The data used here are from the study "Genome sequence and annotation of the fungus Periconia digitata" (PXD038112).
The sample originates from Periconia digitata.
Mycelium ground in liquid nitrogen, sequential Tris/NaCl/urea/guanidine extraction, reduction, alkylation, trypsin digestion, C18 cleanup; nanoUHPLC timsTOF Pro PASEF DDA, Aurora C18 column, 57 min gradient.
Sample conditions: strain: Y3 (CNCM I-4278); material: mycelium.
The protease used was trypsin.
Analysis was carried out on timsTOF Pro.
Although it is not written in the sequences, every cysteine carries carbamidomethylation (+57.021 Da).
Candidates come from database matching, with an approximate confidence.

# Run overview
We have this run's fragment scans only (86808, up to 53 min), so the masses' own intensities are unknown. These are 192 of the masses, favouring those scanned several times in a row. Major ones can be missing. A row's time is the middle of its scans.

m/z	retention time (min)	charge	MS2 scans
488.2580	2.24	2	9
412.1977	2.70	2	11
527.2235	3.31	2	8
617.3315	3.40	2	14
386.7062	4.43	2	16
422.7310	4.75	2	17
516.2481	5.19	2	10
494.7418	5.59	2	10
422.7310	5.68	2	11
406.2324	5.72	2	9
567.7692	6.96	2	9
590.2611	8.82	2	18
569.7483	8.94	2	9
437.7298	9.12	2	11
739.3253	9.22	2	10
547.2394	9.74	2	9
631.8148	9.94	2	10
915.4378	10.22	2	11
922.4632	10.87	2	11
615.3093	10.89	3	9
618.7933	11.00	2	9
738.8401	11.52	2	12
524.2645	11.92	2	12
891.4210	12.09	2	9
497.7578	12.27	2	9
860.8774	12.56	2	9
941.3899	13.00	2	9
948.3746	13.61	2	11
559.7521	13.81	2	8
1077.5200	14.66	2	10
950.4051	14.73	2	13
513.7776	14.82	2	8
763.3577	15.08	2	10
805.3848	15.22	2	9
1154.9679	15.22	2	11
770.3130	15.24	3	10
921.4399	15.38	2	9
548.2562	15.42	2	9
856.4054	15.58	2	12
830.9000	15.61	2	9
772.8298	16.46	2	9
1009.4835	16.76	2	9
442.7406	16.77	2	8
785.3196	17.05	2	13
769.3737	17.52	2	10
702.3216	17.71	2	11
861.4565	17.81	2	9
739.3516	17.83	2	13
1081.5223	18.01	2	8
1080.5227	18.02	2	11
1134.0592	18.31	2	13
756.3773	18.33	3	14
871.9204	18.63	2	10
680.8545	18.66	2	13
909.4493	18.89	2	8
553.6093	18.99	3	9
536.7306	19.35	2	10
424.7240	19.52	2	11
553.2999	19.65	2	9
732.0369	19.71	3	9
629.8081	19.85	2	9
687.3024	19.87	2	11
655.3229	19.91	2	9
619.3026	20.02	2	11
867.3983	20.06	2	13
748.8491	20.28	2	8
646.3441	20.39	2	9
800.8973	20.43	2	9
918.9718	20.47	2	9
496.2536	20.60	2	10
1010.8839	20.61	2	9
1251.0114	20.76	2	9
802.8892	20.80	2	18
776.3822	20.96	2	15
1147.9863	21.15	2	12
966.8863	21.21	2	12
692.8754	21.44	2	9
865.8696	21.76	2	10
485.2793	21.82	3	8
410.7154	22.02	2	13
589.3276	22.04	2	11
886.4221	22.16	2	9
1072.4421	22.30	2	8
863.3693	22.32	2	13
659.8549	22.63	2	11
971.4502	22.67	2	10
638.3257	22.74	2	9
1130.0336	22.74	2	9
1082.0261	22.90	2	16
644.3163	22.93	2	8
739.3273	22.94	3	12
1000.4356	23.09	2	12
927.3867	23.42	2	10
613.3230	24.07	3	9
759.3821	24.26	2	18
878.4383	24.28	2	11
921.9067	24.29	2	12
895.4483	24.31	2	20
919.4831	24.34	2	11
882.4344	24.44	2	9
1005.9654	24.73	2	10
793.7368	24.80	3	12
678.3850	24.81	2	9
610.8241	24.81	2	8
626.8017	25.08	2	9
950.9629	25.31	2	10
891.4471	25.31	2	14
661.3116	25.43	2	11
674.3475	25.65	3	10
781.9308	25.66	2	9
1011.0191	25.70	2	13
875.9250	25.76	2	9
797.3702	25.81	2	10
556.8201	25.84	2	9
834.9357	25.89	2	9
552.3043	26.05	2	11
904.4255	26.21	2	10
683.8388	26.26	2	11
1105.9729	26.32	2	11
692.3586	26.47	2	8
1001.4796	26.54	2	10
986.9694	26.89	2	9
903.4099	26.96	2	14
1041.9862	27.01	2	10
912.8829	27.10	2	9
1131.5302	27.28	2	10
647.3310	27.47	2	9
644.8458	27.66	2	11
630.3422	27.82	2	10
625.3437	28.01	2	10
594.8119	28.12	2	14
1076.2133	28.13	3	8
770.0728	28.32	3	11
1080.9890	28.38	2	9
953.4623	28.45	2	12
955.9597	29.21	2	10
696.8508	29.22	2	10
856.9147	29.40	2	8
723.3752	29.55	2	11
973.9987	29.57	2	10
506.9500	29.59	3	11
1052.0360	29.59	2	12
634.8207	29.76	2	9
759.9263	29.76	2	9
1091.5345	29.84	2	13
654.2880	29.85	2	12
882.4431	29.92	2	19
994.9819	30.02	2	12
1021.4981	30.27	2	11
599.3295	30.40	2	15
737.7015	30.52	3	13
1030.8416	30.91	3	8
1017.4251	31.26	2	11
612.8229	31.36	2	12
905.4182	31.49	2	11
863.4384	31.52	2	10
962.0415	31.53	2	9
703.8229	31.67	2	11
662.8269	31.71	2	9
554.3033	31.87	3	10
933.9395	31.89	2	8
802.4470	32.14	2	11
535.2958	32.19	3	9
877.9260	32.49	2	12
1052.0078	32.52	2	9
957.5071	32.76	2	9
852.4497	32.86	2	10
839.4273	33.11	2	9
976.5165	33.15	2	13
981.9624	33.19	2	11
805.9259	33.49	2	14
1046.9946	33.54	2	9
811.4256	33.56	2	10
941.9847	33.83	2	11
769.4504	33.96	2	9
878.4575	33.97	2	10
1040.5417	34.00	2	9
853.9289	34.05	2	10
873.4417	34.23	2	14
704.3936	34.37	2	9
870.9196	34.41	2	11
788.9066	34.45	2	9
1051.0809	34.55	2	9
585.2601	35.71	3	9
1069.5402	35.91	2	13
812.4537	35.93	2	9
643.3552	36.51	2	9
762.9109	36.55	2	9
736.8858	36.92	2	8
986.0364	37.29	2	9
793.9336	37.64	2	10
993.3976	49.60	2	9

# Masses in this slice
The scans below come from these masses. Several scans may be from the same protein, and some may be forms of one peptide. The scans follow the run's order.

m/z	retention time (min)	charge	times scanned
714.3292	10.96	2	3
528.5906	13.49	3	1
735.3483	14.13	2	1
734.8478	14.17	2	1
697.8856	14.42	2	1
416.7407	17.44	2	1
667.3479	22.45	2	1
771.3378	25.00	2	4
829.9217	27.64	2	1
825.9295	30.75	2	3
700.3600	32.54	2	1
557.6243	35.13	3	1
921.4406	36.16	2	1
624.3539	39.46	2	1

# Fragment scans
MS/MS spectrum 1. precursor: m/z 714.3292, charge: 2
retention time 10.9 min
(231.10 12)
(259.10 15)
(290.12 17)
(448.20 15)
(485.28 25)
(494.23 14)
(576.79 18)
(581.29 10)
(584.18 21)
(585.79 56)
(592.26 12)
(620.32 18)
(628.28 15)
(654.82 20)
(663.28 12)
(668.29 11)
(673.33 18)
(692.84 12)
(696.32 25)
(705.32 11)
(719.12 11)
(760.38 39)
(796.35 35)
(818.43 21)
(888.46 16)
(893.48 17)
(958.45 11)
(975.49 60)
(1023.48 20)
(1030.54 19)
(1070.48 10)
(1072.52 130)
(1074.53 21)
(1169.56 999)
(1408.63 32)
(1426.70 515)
ID: EEPPSQEEQNLK, 55% / anything else, 45%
Source protein: Mitochondrial protein-like protein Fmp25 (PDIGIT_LOCUS11889, A0A9W4UMM1), if the peptide is right
Fragment assignments: 760.38: y6; 975.49: y8 +SQ; 1072.52: y9 +P; 1169.56: y10 +P; 259.10: b2 +EE; 668.29: b6; 485.28: y4-NH3; 958.45: y8-NH3; 576.79: y10-NH3^2; 231.10: a2; 705.32: parent-H2O^2

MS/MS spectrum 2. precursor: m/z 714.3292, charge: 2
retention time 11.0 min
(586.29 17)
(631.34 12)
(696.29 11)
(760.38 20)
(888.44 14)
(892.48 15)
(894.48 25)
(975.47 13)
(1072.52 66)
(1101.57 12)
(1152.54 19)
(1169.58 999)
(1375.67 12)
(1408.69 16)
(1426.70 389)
ID: EEPPSQEEQNLK, 99%
Source protein: Mitochondrial protein-like protein Fmp25 (PDIGIT_LOCUS11889, A0A9W4UMM1)
Fragment assignments: 631.34: y5; 760.38: y6 +E; 888.44: y7 +Q; 975.47: y8 +S; 1072.52: y9 +P; 1169.58: y10 +P; 1152.54: y10-NH3

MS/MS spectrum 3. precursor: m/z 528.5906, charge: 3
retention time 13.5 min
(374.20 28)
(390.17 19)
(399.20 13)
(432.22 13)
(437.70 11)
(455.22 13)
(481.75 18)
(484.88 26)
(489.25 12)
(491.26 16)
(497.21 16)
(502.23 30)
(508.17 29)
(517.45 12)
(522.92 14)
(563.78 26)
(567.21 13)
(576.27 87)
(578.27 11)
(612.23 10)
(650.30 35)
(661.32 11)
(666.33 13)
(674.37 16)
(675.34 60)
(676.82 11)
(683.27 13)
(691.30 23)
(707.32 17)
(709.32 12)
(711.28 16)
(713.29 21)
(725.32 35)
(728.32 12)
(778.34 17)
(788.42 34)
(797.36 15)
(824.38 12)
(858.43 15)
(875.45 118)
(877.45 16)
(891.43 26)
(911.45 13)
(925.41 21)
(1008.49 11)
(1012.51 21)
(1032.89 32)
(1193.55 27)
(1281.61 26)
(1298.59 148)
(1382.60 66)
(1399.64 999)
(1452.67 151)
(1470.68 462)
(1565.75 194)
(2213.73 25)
ID: IATGDNHSLVSDAAGR, 99%
Source protein: Mitochondrial protein-like protein Fmp25 (PDIGIT_LOCUS11889, A0A9W4UMM1)
Fragment assignments: 374.20: y4; 489.25: y5 +D; 576.27: y6 +S; 675.34: y7 +V; 788.42: y8 +L; 875.45: y9 +S; 1012.51: y10 +H; 563.78: y11^2 +N; 1298.59: y13 +GD; 1399.64: y14 +T; 1470.68: y15 +A; 709.32: b7; 455.22: b9^2 +SL; 1008.49: b10 +V; 1281.61: b13 +SDA; 676.82: b14^2 +A; 858.43: y9-NH3; 1382.60: y14-NH3; 1452.67: y15-H2O; 691.30: b7-H2O; 778.34: b8-H2O; 390.17: b8-NH3^2; 891.43: b9-H2O; 1193.55: b12-NH3; 522.92: parent-NH3^3

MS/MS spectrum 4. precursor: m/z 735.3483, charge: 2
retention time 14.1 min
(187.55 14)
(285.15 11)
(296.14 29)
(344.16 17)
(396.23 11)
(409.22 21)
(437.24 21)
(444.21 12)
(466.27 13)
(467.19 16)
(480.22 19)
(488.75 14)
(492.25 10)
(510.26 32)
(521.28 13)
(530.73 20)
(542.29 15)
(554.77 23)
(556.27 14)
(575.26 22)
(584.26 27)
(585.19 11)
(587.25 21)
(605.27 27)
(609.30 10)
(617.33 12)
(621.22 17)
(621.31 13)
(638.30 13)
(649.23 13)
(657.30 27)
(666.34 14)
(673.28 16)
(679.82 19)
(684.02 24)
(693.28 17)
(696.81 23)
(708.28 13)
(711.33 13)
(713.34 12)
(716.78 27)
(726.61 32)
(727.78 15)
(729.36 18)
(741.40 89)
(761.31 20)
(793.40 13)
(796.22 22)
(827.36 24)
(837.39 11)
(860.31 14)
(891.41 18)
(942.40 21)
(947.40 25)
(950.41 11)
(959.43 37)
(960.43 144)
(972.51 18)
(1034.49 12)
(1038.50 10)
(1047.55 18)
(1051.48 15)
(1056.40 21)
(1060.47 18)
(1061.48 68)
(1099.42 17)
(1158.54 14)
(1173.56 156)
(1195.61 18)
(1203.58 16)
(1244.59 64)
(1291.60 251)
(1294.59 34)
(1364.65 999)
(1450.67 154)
ID: SHALTPNDTNWGR as its M+1 isotope, 98%
Source protein: Mitochondrial protein-like protein Fmp25 (PDIGIT_LOCUS11889, A0A9W4UMM1)
Fragment assignments: 959.43: y8; 480.22: y8^2; 1060.47: y9 +T; 530.73: y9^2; 1173.56: y10 +L; 1244.59: y11 +A; 409.22: b4; 510.26: b5 +T; 1051.48: b10; 1294.59: b12 +WG; 942.40: y8-NH3; 1364.65: y12-NH3; 492.25: b5-H2O; 960.43: y8 iso1; 1061.48: y9 iso1

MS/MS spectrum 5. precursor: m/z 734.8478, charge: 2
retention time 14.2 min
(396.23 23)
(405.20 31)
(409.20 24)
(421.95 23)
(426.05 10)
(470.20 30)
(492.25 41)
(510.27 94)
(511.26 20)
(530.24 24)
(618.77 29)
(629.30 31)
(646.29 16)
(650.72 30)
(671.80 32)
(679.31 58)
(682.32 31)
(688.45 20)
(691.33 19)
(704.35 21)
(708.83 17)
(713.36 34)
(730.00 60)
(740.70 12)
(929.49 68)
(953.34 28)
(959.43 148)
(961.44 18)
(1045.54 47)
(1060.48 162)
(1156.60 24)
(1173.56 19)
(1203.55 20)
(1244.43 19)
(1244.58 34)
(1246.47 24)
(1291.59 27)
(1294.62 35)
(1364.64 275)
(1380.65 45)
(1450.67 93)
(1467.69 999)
ID: SHALTPNDTNWGR, 90%
Source protein: Mitochondrial protein-like protein Fmp25 (PDIGIT_LOCUS11889, A0A9W4UMM1)
Fragment assignments: 959.43: y8; 1060.48: y9 +T; 1173.56: y10 +L; 691.33: y12^2 +HA; 510.27: b5; 1364.64: y12-NH3; 682.32: y12-H2O^2; 492.25: b5-H2O

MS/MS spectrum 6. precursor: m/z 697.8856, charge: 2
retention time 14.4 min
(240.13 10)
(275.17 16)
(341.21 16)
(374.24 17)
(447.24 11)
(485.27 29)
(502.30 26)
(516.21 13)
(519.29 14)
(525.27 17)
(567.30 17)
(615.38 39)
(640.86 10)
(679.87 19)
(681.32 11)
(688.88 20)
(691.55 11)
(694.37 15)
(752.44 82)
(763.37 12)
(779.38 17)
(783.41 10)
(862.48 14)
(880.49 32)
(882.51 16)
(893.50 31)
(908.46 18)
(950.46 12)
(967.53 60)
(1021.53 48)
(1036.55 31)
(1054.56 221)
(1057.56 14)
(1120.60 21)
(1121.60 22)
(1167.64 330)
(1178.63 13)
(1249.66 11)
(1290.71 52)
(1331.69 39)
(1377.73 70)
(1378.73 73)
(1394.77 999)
ID: NIISSQHLQVQK, 99%
Source protein: Mitochondrial protein-like protein Fmp25 (PDIGIT_LOCUS11889, A0A9W4UMM1)
Fragment assignments: 275.17: y2 +QK; 374.24: y3 +V; 502.30: y4 +Q; 615.38: y5 +L; 752.44: y6 +H; 880.49: y7 +Q; 967.53: y8 +S; 1054.56: y9 +S; 1167.64: y10 +I; 640.86: y11^2 +I; 341.21: b3 +NII; 447.24: b8^2; 1021.53: b9 +Q; 1120.60: b10 +V; 485.27: y4-NH3; 1036.55: y9-H2O; 763.37: b7-NH3; 688.88: parent-H2O^2; 1394.77: parent; 1121.60: b10 iso1

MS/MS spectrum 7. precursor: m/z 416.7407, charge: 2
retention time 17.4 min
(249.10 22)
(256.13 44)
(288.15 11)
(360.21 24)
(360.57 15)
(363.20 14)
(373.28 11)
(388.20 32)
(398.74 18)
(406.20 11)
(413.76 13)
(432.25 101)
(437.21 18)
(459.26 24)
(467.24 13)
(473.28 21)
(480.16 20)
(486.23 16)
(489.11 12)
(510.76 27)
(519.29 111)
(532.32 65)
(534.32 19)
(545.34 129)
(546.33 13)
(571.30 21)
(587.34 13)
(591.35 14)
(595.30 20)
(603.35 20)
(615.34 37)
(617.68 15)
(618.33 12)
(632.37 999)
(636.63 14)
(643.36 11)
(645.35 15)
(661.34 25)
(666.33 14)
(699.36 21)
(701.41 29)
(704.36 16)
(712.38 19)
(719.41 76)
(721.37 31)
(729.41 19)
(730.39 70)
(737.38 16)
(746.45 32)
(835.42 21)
ID: SISISVAR, 50% / anything else, 50%
Source protein: Keratin, type II cytoskeletal 1 (KRT1, P04264, Homo sapiens) (or a close relative), a common contaminant, if the peptide is right
Fragment assignments: 432.25: y4; 545.34: y5 +I; 632.37: y6 +S; 288.15: b3 +SIS; 587.34: b6 +ISV; 615.34: y6-NH3

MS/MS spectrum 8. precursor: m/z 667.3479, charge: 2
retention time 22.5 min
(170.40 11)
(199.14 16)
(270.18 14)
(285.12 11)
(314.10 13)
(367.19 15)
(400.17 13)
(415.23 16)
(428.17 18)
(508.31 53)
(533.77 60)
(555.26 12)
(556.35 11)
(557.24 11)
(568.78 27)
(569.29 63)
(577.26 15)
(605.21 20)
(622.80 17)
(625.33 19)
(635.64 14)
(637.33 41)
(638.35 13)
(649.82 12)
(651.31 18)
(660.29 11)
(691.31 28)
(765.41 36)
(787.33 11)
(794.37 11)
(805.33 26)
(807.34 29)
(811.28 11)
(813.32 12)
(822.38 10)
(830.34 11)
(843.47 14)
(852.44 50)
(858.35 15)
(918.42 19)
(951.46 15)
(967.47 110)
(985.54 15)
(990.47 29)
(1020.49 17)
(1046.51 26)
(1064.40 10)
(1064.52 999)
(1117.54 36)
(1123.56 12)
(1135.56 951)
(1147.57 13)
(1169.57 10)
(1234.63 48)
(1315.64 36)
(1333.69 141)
ID: VVAPDSQETFIK, 99%
Source protein: Mitochondrial protein-like protein Fmp25 (PDIGIT_LOCUS11889, A0A9W4UMM1)
Fragment assignments: 508.31: y4; 765.41: y6 +QE; 852.44: y7 +S; 967.47: y8 +D; 1064.52: y9 +P; 1135.56: y10 +A; 1234.63: y11 +V; 270.18: b3 +VVA; 569.29: b6 +PDS; 1046.51: y9-H2O; 1117.54: y10-H2O; 1169.57: b11-H2O; 1333.69: parent; 428.17: internal PDSQ

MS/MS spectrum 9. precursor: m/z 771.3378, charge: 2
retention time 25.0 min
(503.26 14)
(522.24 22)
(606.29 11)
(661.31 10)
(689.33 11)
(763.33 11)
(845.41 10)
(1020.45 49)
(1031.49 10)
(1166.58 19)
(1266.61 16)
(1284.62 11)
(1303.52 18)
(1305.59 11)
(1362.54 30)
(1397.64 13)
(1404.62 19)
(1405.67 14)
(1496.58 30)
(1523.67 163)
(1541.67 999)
ID: unknown

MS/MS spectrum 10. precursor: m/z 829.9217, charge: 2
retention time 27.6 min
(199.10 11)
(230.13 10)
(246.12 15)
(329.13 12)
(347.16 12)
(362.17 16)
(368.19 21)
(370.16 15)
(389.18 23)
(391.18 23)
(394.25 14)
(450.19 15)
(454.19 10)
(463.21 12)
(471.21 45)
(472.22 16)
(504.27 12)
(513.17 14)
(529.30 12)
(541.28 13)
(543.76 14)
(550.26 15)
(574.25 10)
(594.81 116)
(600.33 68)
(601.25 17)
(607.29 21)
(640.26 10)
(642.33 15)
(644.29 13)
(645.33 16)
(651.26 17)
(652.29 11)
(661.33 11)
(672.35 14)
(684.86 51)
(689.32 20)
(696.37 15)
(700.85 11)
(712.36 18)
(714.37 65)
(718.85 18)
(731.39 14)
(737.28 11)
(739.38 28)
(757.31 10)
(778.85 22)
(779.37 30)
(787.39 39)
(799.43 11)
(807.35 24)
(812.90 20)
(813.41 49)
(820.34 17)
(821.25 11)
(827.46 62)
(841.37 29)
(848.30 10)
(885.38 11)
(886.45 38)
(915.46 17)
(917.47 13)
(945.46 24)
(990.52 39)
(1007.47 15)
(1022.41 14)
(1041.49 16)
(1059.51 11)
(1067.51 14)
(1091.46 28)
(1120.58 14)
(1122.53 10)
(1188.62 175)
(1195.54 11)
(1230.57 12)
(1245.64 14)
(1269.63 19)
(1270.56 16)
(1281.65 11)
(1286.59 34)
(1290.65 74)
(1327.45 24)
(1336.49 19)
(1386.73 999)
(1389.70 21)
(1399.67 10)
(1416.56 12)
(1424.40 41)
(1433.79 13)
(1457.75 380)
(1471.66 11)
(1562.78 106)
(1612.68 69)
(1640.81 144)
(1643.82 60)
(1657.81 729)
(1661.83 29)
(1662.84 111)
ID: SNAPTPTYINPLDQK, 99%
Source protein: Mitochondrial protein-like protein Fmp25 (PDIGIT_LOCUS11889, A0A9W4UMM1)
Fragment assignments: 600.33: y5; 714.37: y6 +N; 827.46: y7 +I; 990.52: y8 +Y; 1188.62: y10 +PT; 594.81: y10^2; 645.33: y11^2 +T; 1386.73: y12 +P; 1457.75: y13 +A; 370.16: b4; 471.21: b5 +T; 945.46: b9; 1059.51: b10 +N; 1269.63: b12 +PL; 696.37: y6-H2O; 684.86: y12-H2O^2; 454.19: b5-NH3; 550.26: b6-H2O; 652.29: b7-NH3; 1041.49: b10-H2O; 917.47: a9

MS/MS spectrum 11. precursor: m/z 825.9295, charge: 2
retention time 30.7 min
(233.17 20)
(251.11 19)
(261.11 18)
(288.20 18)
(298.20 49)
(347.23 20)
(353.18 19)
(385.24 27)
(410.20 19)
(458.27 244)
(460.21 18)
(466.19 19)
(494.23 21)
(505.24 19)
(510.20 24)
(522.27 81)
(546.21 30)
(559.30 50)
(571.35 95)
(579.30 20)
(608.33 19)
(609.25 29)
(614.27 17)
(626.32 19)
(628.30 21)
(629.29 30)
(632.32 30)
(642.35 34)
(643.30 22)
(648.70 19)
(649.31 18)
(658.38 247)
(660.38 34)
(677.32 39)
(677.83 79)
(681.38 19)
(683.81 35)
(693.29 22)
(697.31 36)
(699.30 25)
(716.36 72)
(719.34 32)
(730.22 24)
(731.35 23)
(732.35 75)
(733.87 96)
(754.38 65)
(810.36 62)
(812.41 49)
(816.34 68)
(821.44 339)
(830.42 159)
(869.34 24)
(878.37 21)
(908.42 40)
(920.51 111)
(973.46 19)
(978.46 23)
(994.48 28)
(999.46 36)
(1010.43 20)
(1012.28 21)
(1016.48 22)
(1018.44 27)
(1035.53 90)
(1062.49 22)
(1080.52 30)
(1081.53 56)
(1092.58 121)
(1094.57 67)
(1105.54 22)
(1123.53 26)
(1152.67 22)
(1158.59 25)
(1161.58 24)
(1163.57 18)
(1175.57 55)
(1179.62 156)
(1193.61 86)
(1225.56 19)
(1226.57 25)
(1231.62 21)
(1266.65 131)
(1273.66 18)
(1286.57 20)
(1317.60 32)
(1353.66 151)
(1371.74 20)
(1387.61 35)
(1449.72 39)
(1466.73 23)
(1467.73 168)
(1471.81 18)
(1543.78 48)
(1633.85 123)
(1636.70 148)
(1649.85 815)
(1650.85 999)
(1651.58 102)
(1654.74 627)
ID: IALSSSGDVYSLPVSR, 99%
Source protein: Mitochondrial protein-like protein Fmp25 (PDIGIT_LOCUS11889, A0A9W4UMM1)
Fragment assignments: 458.27: y4; 571.35: y5 +L; 658.38: y6 +S; 821.44: y7 +Y; 920.51: y8 +V; 1035.53: y9 +D; 1092.58: y10 +G; 1266.65: y12 +SS; 1353.66: y13 +S; 677.32: y13^2; 1466.73: y14 +L; 733.87: y14^2; 298.20: b3 +IAL; 385.24: b4 +S; 559.30: b6 +SS; 731.35: b8 +GD; 830.42: b9 +V; 1080.52: b11 +YS; 1193.61: b12 +L; 1161.58: y11-H2O; 1449.72: y14-NH3; 812.41: b9-H2O; 1062.49: b11-H2O; 1175.57: b12-H2O; 1650.85: parent

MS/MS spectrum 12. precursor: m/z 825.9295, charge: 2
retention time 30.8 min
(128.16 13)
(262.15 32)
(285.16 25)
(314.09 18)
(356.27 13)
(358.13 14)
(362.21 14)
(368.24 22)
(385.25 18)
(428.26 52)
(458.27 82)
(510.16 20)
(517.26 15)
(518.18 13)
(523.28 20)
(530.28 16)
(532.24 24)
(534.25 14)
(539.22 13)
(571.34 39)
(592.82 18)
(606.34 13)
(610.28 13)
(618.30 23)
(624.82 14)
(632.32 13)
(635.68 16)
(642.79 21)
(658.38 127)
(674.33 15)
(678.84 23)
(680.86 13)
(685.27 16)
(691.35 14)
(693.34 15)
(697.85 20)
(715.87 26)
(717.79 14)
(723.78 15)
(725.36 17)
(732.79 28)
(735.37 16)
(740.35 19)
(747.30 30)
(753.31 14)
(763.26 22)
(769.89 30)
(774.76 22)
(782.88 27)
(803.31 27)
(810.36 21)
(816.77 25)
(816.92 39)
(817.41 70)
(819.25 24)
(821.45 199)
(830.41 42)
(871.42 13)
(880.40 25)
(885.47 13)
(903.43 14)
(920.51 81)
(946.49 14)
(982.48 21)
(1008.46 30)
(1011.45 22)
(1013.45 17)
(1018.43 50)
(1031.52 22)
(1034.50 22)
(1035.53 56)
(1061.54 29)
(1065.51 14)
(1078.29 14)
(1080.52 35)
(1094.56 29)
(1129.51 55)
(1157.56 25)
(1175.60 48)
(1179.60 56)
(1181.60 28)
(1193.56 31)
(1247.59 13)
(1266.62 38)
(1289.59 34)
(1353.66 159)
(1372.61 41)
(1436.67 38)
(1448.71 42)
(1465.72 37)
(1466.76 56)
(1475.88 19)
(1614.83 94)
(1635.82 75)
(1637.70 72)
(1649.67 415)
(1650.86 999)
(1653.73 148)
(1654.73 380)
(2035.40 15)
Same precursor as scan 11 and at about the same time. The peaks in common include scan 11's y4, y6, y7, y8, y9, y12, y13 and y14.
ID: IALSSSGDVYSLPVSR, 99%
Source protein: Mitochondrial protein-like protein Fmp25 (PDIGIT_LOCUS11889, A0A9W4UMM1)
Fragment assignments: 262.15: y2 +SR; 458.27: y4 +PV; 658.38: y6 +SL; 821.45: y7 +Y; 920.51: y8 +V; 1035.53: y9 +D; 1179.60: y11 +SG; 1266.62: y12 +S; 1353.66: y13 +S; 1466.76: y14 +L; 385.25: b4; 830.41: b9; 1080.52: b11 +YS; 624.82: y12-H2O^2; 1448.71: y14-H2O; 725.36: y14-NH3^2; 1175.60: b12-H2O; 816.92: parent-H2O^2; 817.41: parent-NH3^2; 1650.86: parent

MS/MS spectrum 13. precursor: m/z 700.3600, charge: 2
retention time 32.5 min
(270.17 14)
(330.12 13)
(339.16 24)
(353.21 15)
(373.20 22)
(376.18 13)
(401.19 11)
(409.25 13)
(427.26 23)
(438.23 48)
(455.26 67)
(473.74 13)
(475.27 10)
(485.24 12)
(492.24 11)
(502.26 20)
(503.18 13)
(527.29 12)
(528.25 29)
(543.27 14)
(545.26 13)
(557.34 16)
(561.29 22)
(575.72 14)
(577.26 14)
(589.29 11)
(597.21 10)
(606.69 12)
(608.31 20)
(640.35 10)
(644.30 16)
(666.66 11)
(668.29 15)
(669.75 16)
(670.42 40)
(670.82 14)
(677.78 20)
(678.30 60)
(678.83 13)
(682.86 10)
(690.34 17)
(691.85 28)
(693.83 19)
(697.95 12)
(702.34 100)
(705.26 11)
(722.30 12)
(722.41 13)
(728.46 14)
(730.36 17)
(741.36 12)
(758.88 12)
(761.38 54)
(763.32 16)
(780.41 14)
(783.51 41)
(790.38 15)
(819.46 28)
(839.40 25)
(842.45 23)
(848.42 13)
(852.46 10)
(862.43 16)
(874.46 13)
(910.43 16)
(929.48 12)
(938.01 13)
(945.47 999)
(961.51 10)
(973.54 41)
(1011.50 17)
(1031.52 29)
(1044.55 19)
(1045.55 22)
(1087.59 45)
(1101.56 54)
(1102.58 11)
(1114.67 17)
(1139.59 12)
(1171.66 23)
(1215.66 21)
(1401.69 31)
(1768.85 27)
ID: GQLGVPGLTWESR, 98%
Source protein: Mitochondrial protein-like protein Fmp25 (PDIGIT_LOCUS11889, A0A9W4UMM1)
Fragment assignments: 577.26: y4; 678.30: y5 +T; 848.42: y7 +GL; 945.47: y8 +P; 1044.55: y9 +V; 1101.56: y10 +G; 455.26: b5; 722.41: b8 +PGL; 339.16: b4-NH3; 438.23: b5-NH3; 427.26: a5; 691.85: parent-NH3^2; 1045.55: y9 iso1

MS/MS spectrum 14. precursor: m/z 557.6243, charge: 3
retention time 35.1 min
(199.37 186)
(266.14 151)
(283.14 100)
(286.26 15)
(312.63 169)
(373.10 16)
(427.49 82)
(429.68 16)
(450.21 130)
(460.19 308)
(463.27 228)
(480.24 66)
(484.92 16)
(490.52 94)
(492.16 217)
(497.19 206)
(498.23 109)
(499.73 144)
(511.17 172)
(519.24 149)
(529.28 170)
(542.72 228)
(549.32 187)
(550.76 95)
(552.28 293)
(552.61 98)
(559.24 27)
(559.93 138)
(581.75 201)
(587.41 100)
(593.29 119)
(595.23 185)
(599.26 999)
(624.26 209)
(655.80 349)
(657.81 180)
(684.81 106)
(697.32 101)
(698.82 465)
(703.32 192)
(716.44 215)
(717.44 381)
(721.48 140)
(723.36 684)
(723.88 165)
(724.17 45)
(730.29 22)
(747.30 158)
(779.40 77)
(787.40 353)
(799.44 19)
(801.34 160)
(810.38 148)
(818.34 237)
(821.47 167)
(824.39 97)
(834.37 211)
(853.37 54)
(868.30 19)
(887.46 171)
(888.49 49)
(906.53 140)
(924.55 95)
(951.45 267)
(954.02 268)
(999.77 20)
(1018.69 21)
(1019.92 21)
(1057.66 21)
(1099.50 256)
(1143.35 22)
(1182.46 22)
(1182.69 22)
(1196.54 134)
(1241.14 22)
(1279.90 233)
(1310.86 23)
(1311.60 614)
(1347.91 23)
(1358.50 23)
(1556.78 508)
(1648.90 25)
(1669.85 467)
ID: PQGAFDMAHEILTLK, 99%
Source protein: Mitochondrial protein-like protein Fmp25 (PDIGIT_LOCUS11889, A0A9W4UMM1)
Fragment assignments: 587.41: y5; 716.44: y6 +E; 924.55: y8 +AH; 723.36: y13^2; 787.40: y14^2 +Q; 283.14: b3 +PQG; 747.30: b7; 818.34: b8 +A; 542.72: b10^2 +HE; 599.26: b11^2 +I; 655.80: b12^2 +L; 906.53: y8-H2O; 697.32: b13-H2O^2

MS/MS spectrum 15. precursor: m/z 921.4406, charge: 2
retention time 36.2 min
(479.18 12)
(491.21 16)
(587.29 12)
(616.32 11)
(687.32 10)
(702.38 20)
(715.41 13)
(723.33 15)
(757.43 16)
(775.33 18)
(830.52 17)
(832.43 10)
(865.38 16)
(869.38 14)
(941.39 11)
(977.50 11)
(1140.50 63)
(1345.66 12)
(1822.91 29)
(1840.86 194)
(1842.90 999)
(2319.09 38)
ID: VPTFSGLFEYDEPANR, 60% / anything else, 40%
Source protein: Mitochondrial protein-like protein Fmp25 (PDIGIT_LOCUS11889, A0A9W4UMM1), if the peptide is right
Fragment assignments: 1140.50: y9; 702.38: b7

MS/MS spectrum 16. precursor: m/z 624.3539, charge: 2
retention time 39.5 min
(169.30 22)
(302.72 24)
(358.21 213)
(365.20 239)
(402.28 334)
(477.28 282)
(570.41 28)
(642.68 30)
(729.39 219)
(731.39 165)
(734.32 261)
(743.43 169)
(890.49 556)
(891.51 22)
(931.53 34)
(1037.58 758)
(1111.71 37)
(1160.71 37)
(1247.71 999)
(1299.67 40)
ID: IPFFDNILLR, 90%
Source protein: Mitochondrial protein-like protein Fmp25 (PDIGIT_LOCUS11889, A0A9W4UMM1)
Fragment assignments: 743.43: y6; 890.49: y7 +F; 1037.58: y8 +F; 358.21: b3 +IPF; 1247.71: parent

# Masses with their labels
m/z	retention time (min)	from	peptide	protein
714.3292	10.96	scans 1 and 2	EEPPSQEEQNLK	Mitochondrial protein-like protein Fmp25 (A0A9W4UMM1)
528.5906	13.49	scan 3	IATGDNHSLVSDAAGR	Mitochondrial protein-like protein Fmp25 (A0A9W4UMM1)
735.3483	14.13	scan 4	SHALTPNDTNWGR as its M+1 isotope	Mitochondrial protein-like protein Fmp25 (A0A9W4UMM1)
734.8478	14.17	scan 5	SHALTPNDTNWGR	Mitochondrial protein-like protein Fmp25 (A0A9W4UMM1)
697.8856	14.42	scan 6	NIISSQHLQVQK	Mitochondrial protein-like protein Fmp25 (A0A9W4UMM1)
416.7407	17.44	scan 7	SISISVAR (only a guess)	KRT1 of Homo sapiens (or a close relative), a contaminant, if the peptide is right
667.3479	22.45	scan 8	VVAPDSQETFIK	Mitochondrial protein-like protein Fmp25 (A0A9W4UMM1)
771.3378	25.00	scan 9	unknown	-
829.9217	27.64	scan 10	SNAPTPTYINPLDQK	Mitochondrial protein-like protein Fmp25 (A0A9W4UMM1)
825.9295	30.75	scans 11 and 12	IALSSSGDVYSLPVSR	Mitochondrial protein-like protein Fmp25 (A0A9W4UMM1)
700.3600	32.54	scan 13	GQLGVPGLTWESR	Mitochondrial protein-like protein Fmp25 (A0A9W4UMM1)
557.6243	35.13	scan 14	PQGAFDMAHEILTLK	Mitochondrial protein-like protein Fmp25 (A0A9W4UMM1)
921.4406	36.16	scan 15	VPTFSGLFEYDEPANR (uncertain)	Mitochondrial protein-like protein Fmp25 (A0A9W4UMM1), if the peptide is right
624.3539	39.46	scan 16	IPFFDNILLR	Mitochondrial protein-like protein Fmp25 (A0A9W4UMM1)

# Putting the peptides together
- Scans 2, 3, 4, 5, 6, 8, 10, 11, 12, 13, 14 and 16: 10 peptides of Mitochondrial protein-like protein Fmp25 (PDIGIT_LOCUS11889, A0A9W4UMM1). These scans cover residues 81-92, 108-119, 136-147, 152-161, 213-228, 303-330, 337-352, 508-520 and 539-553 of its 616 residues. Scans 1 and 15 may belong here too.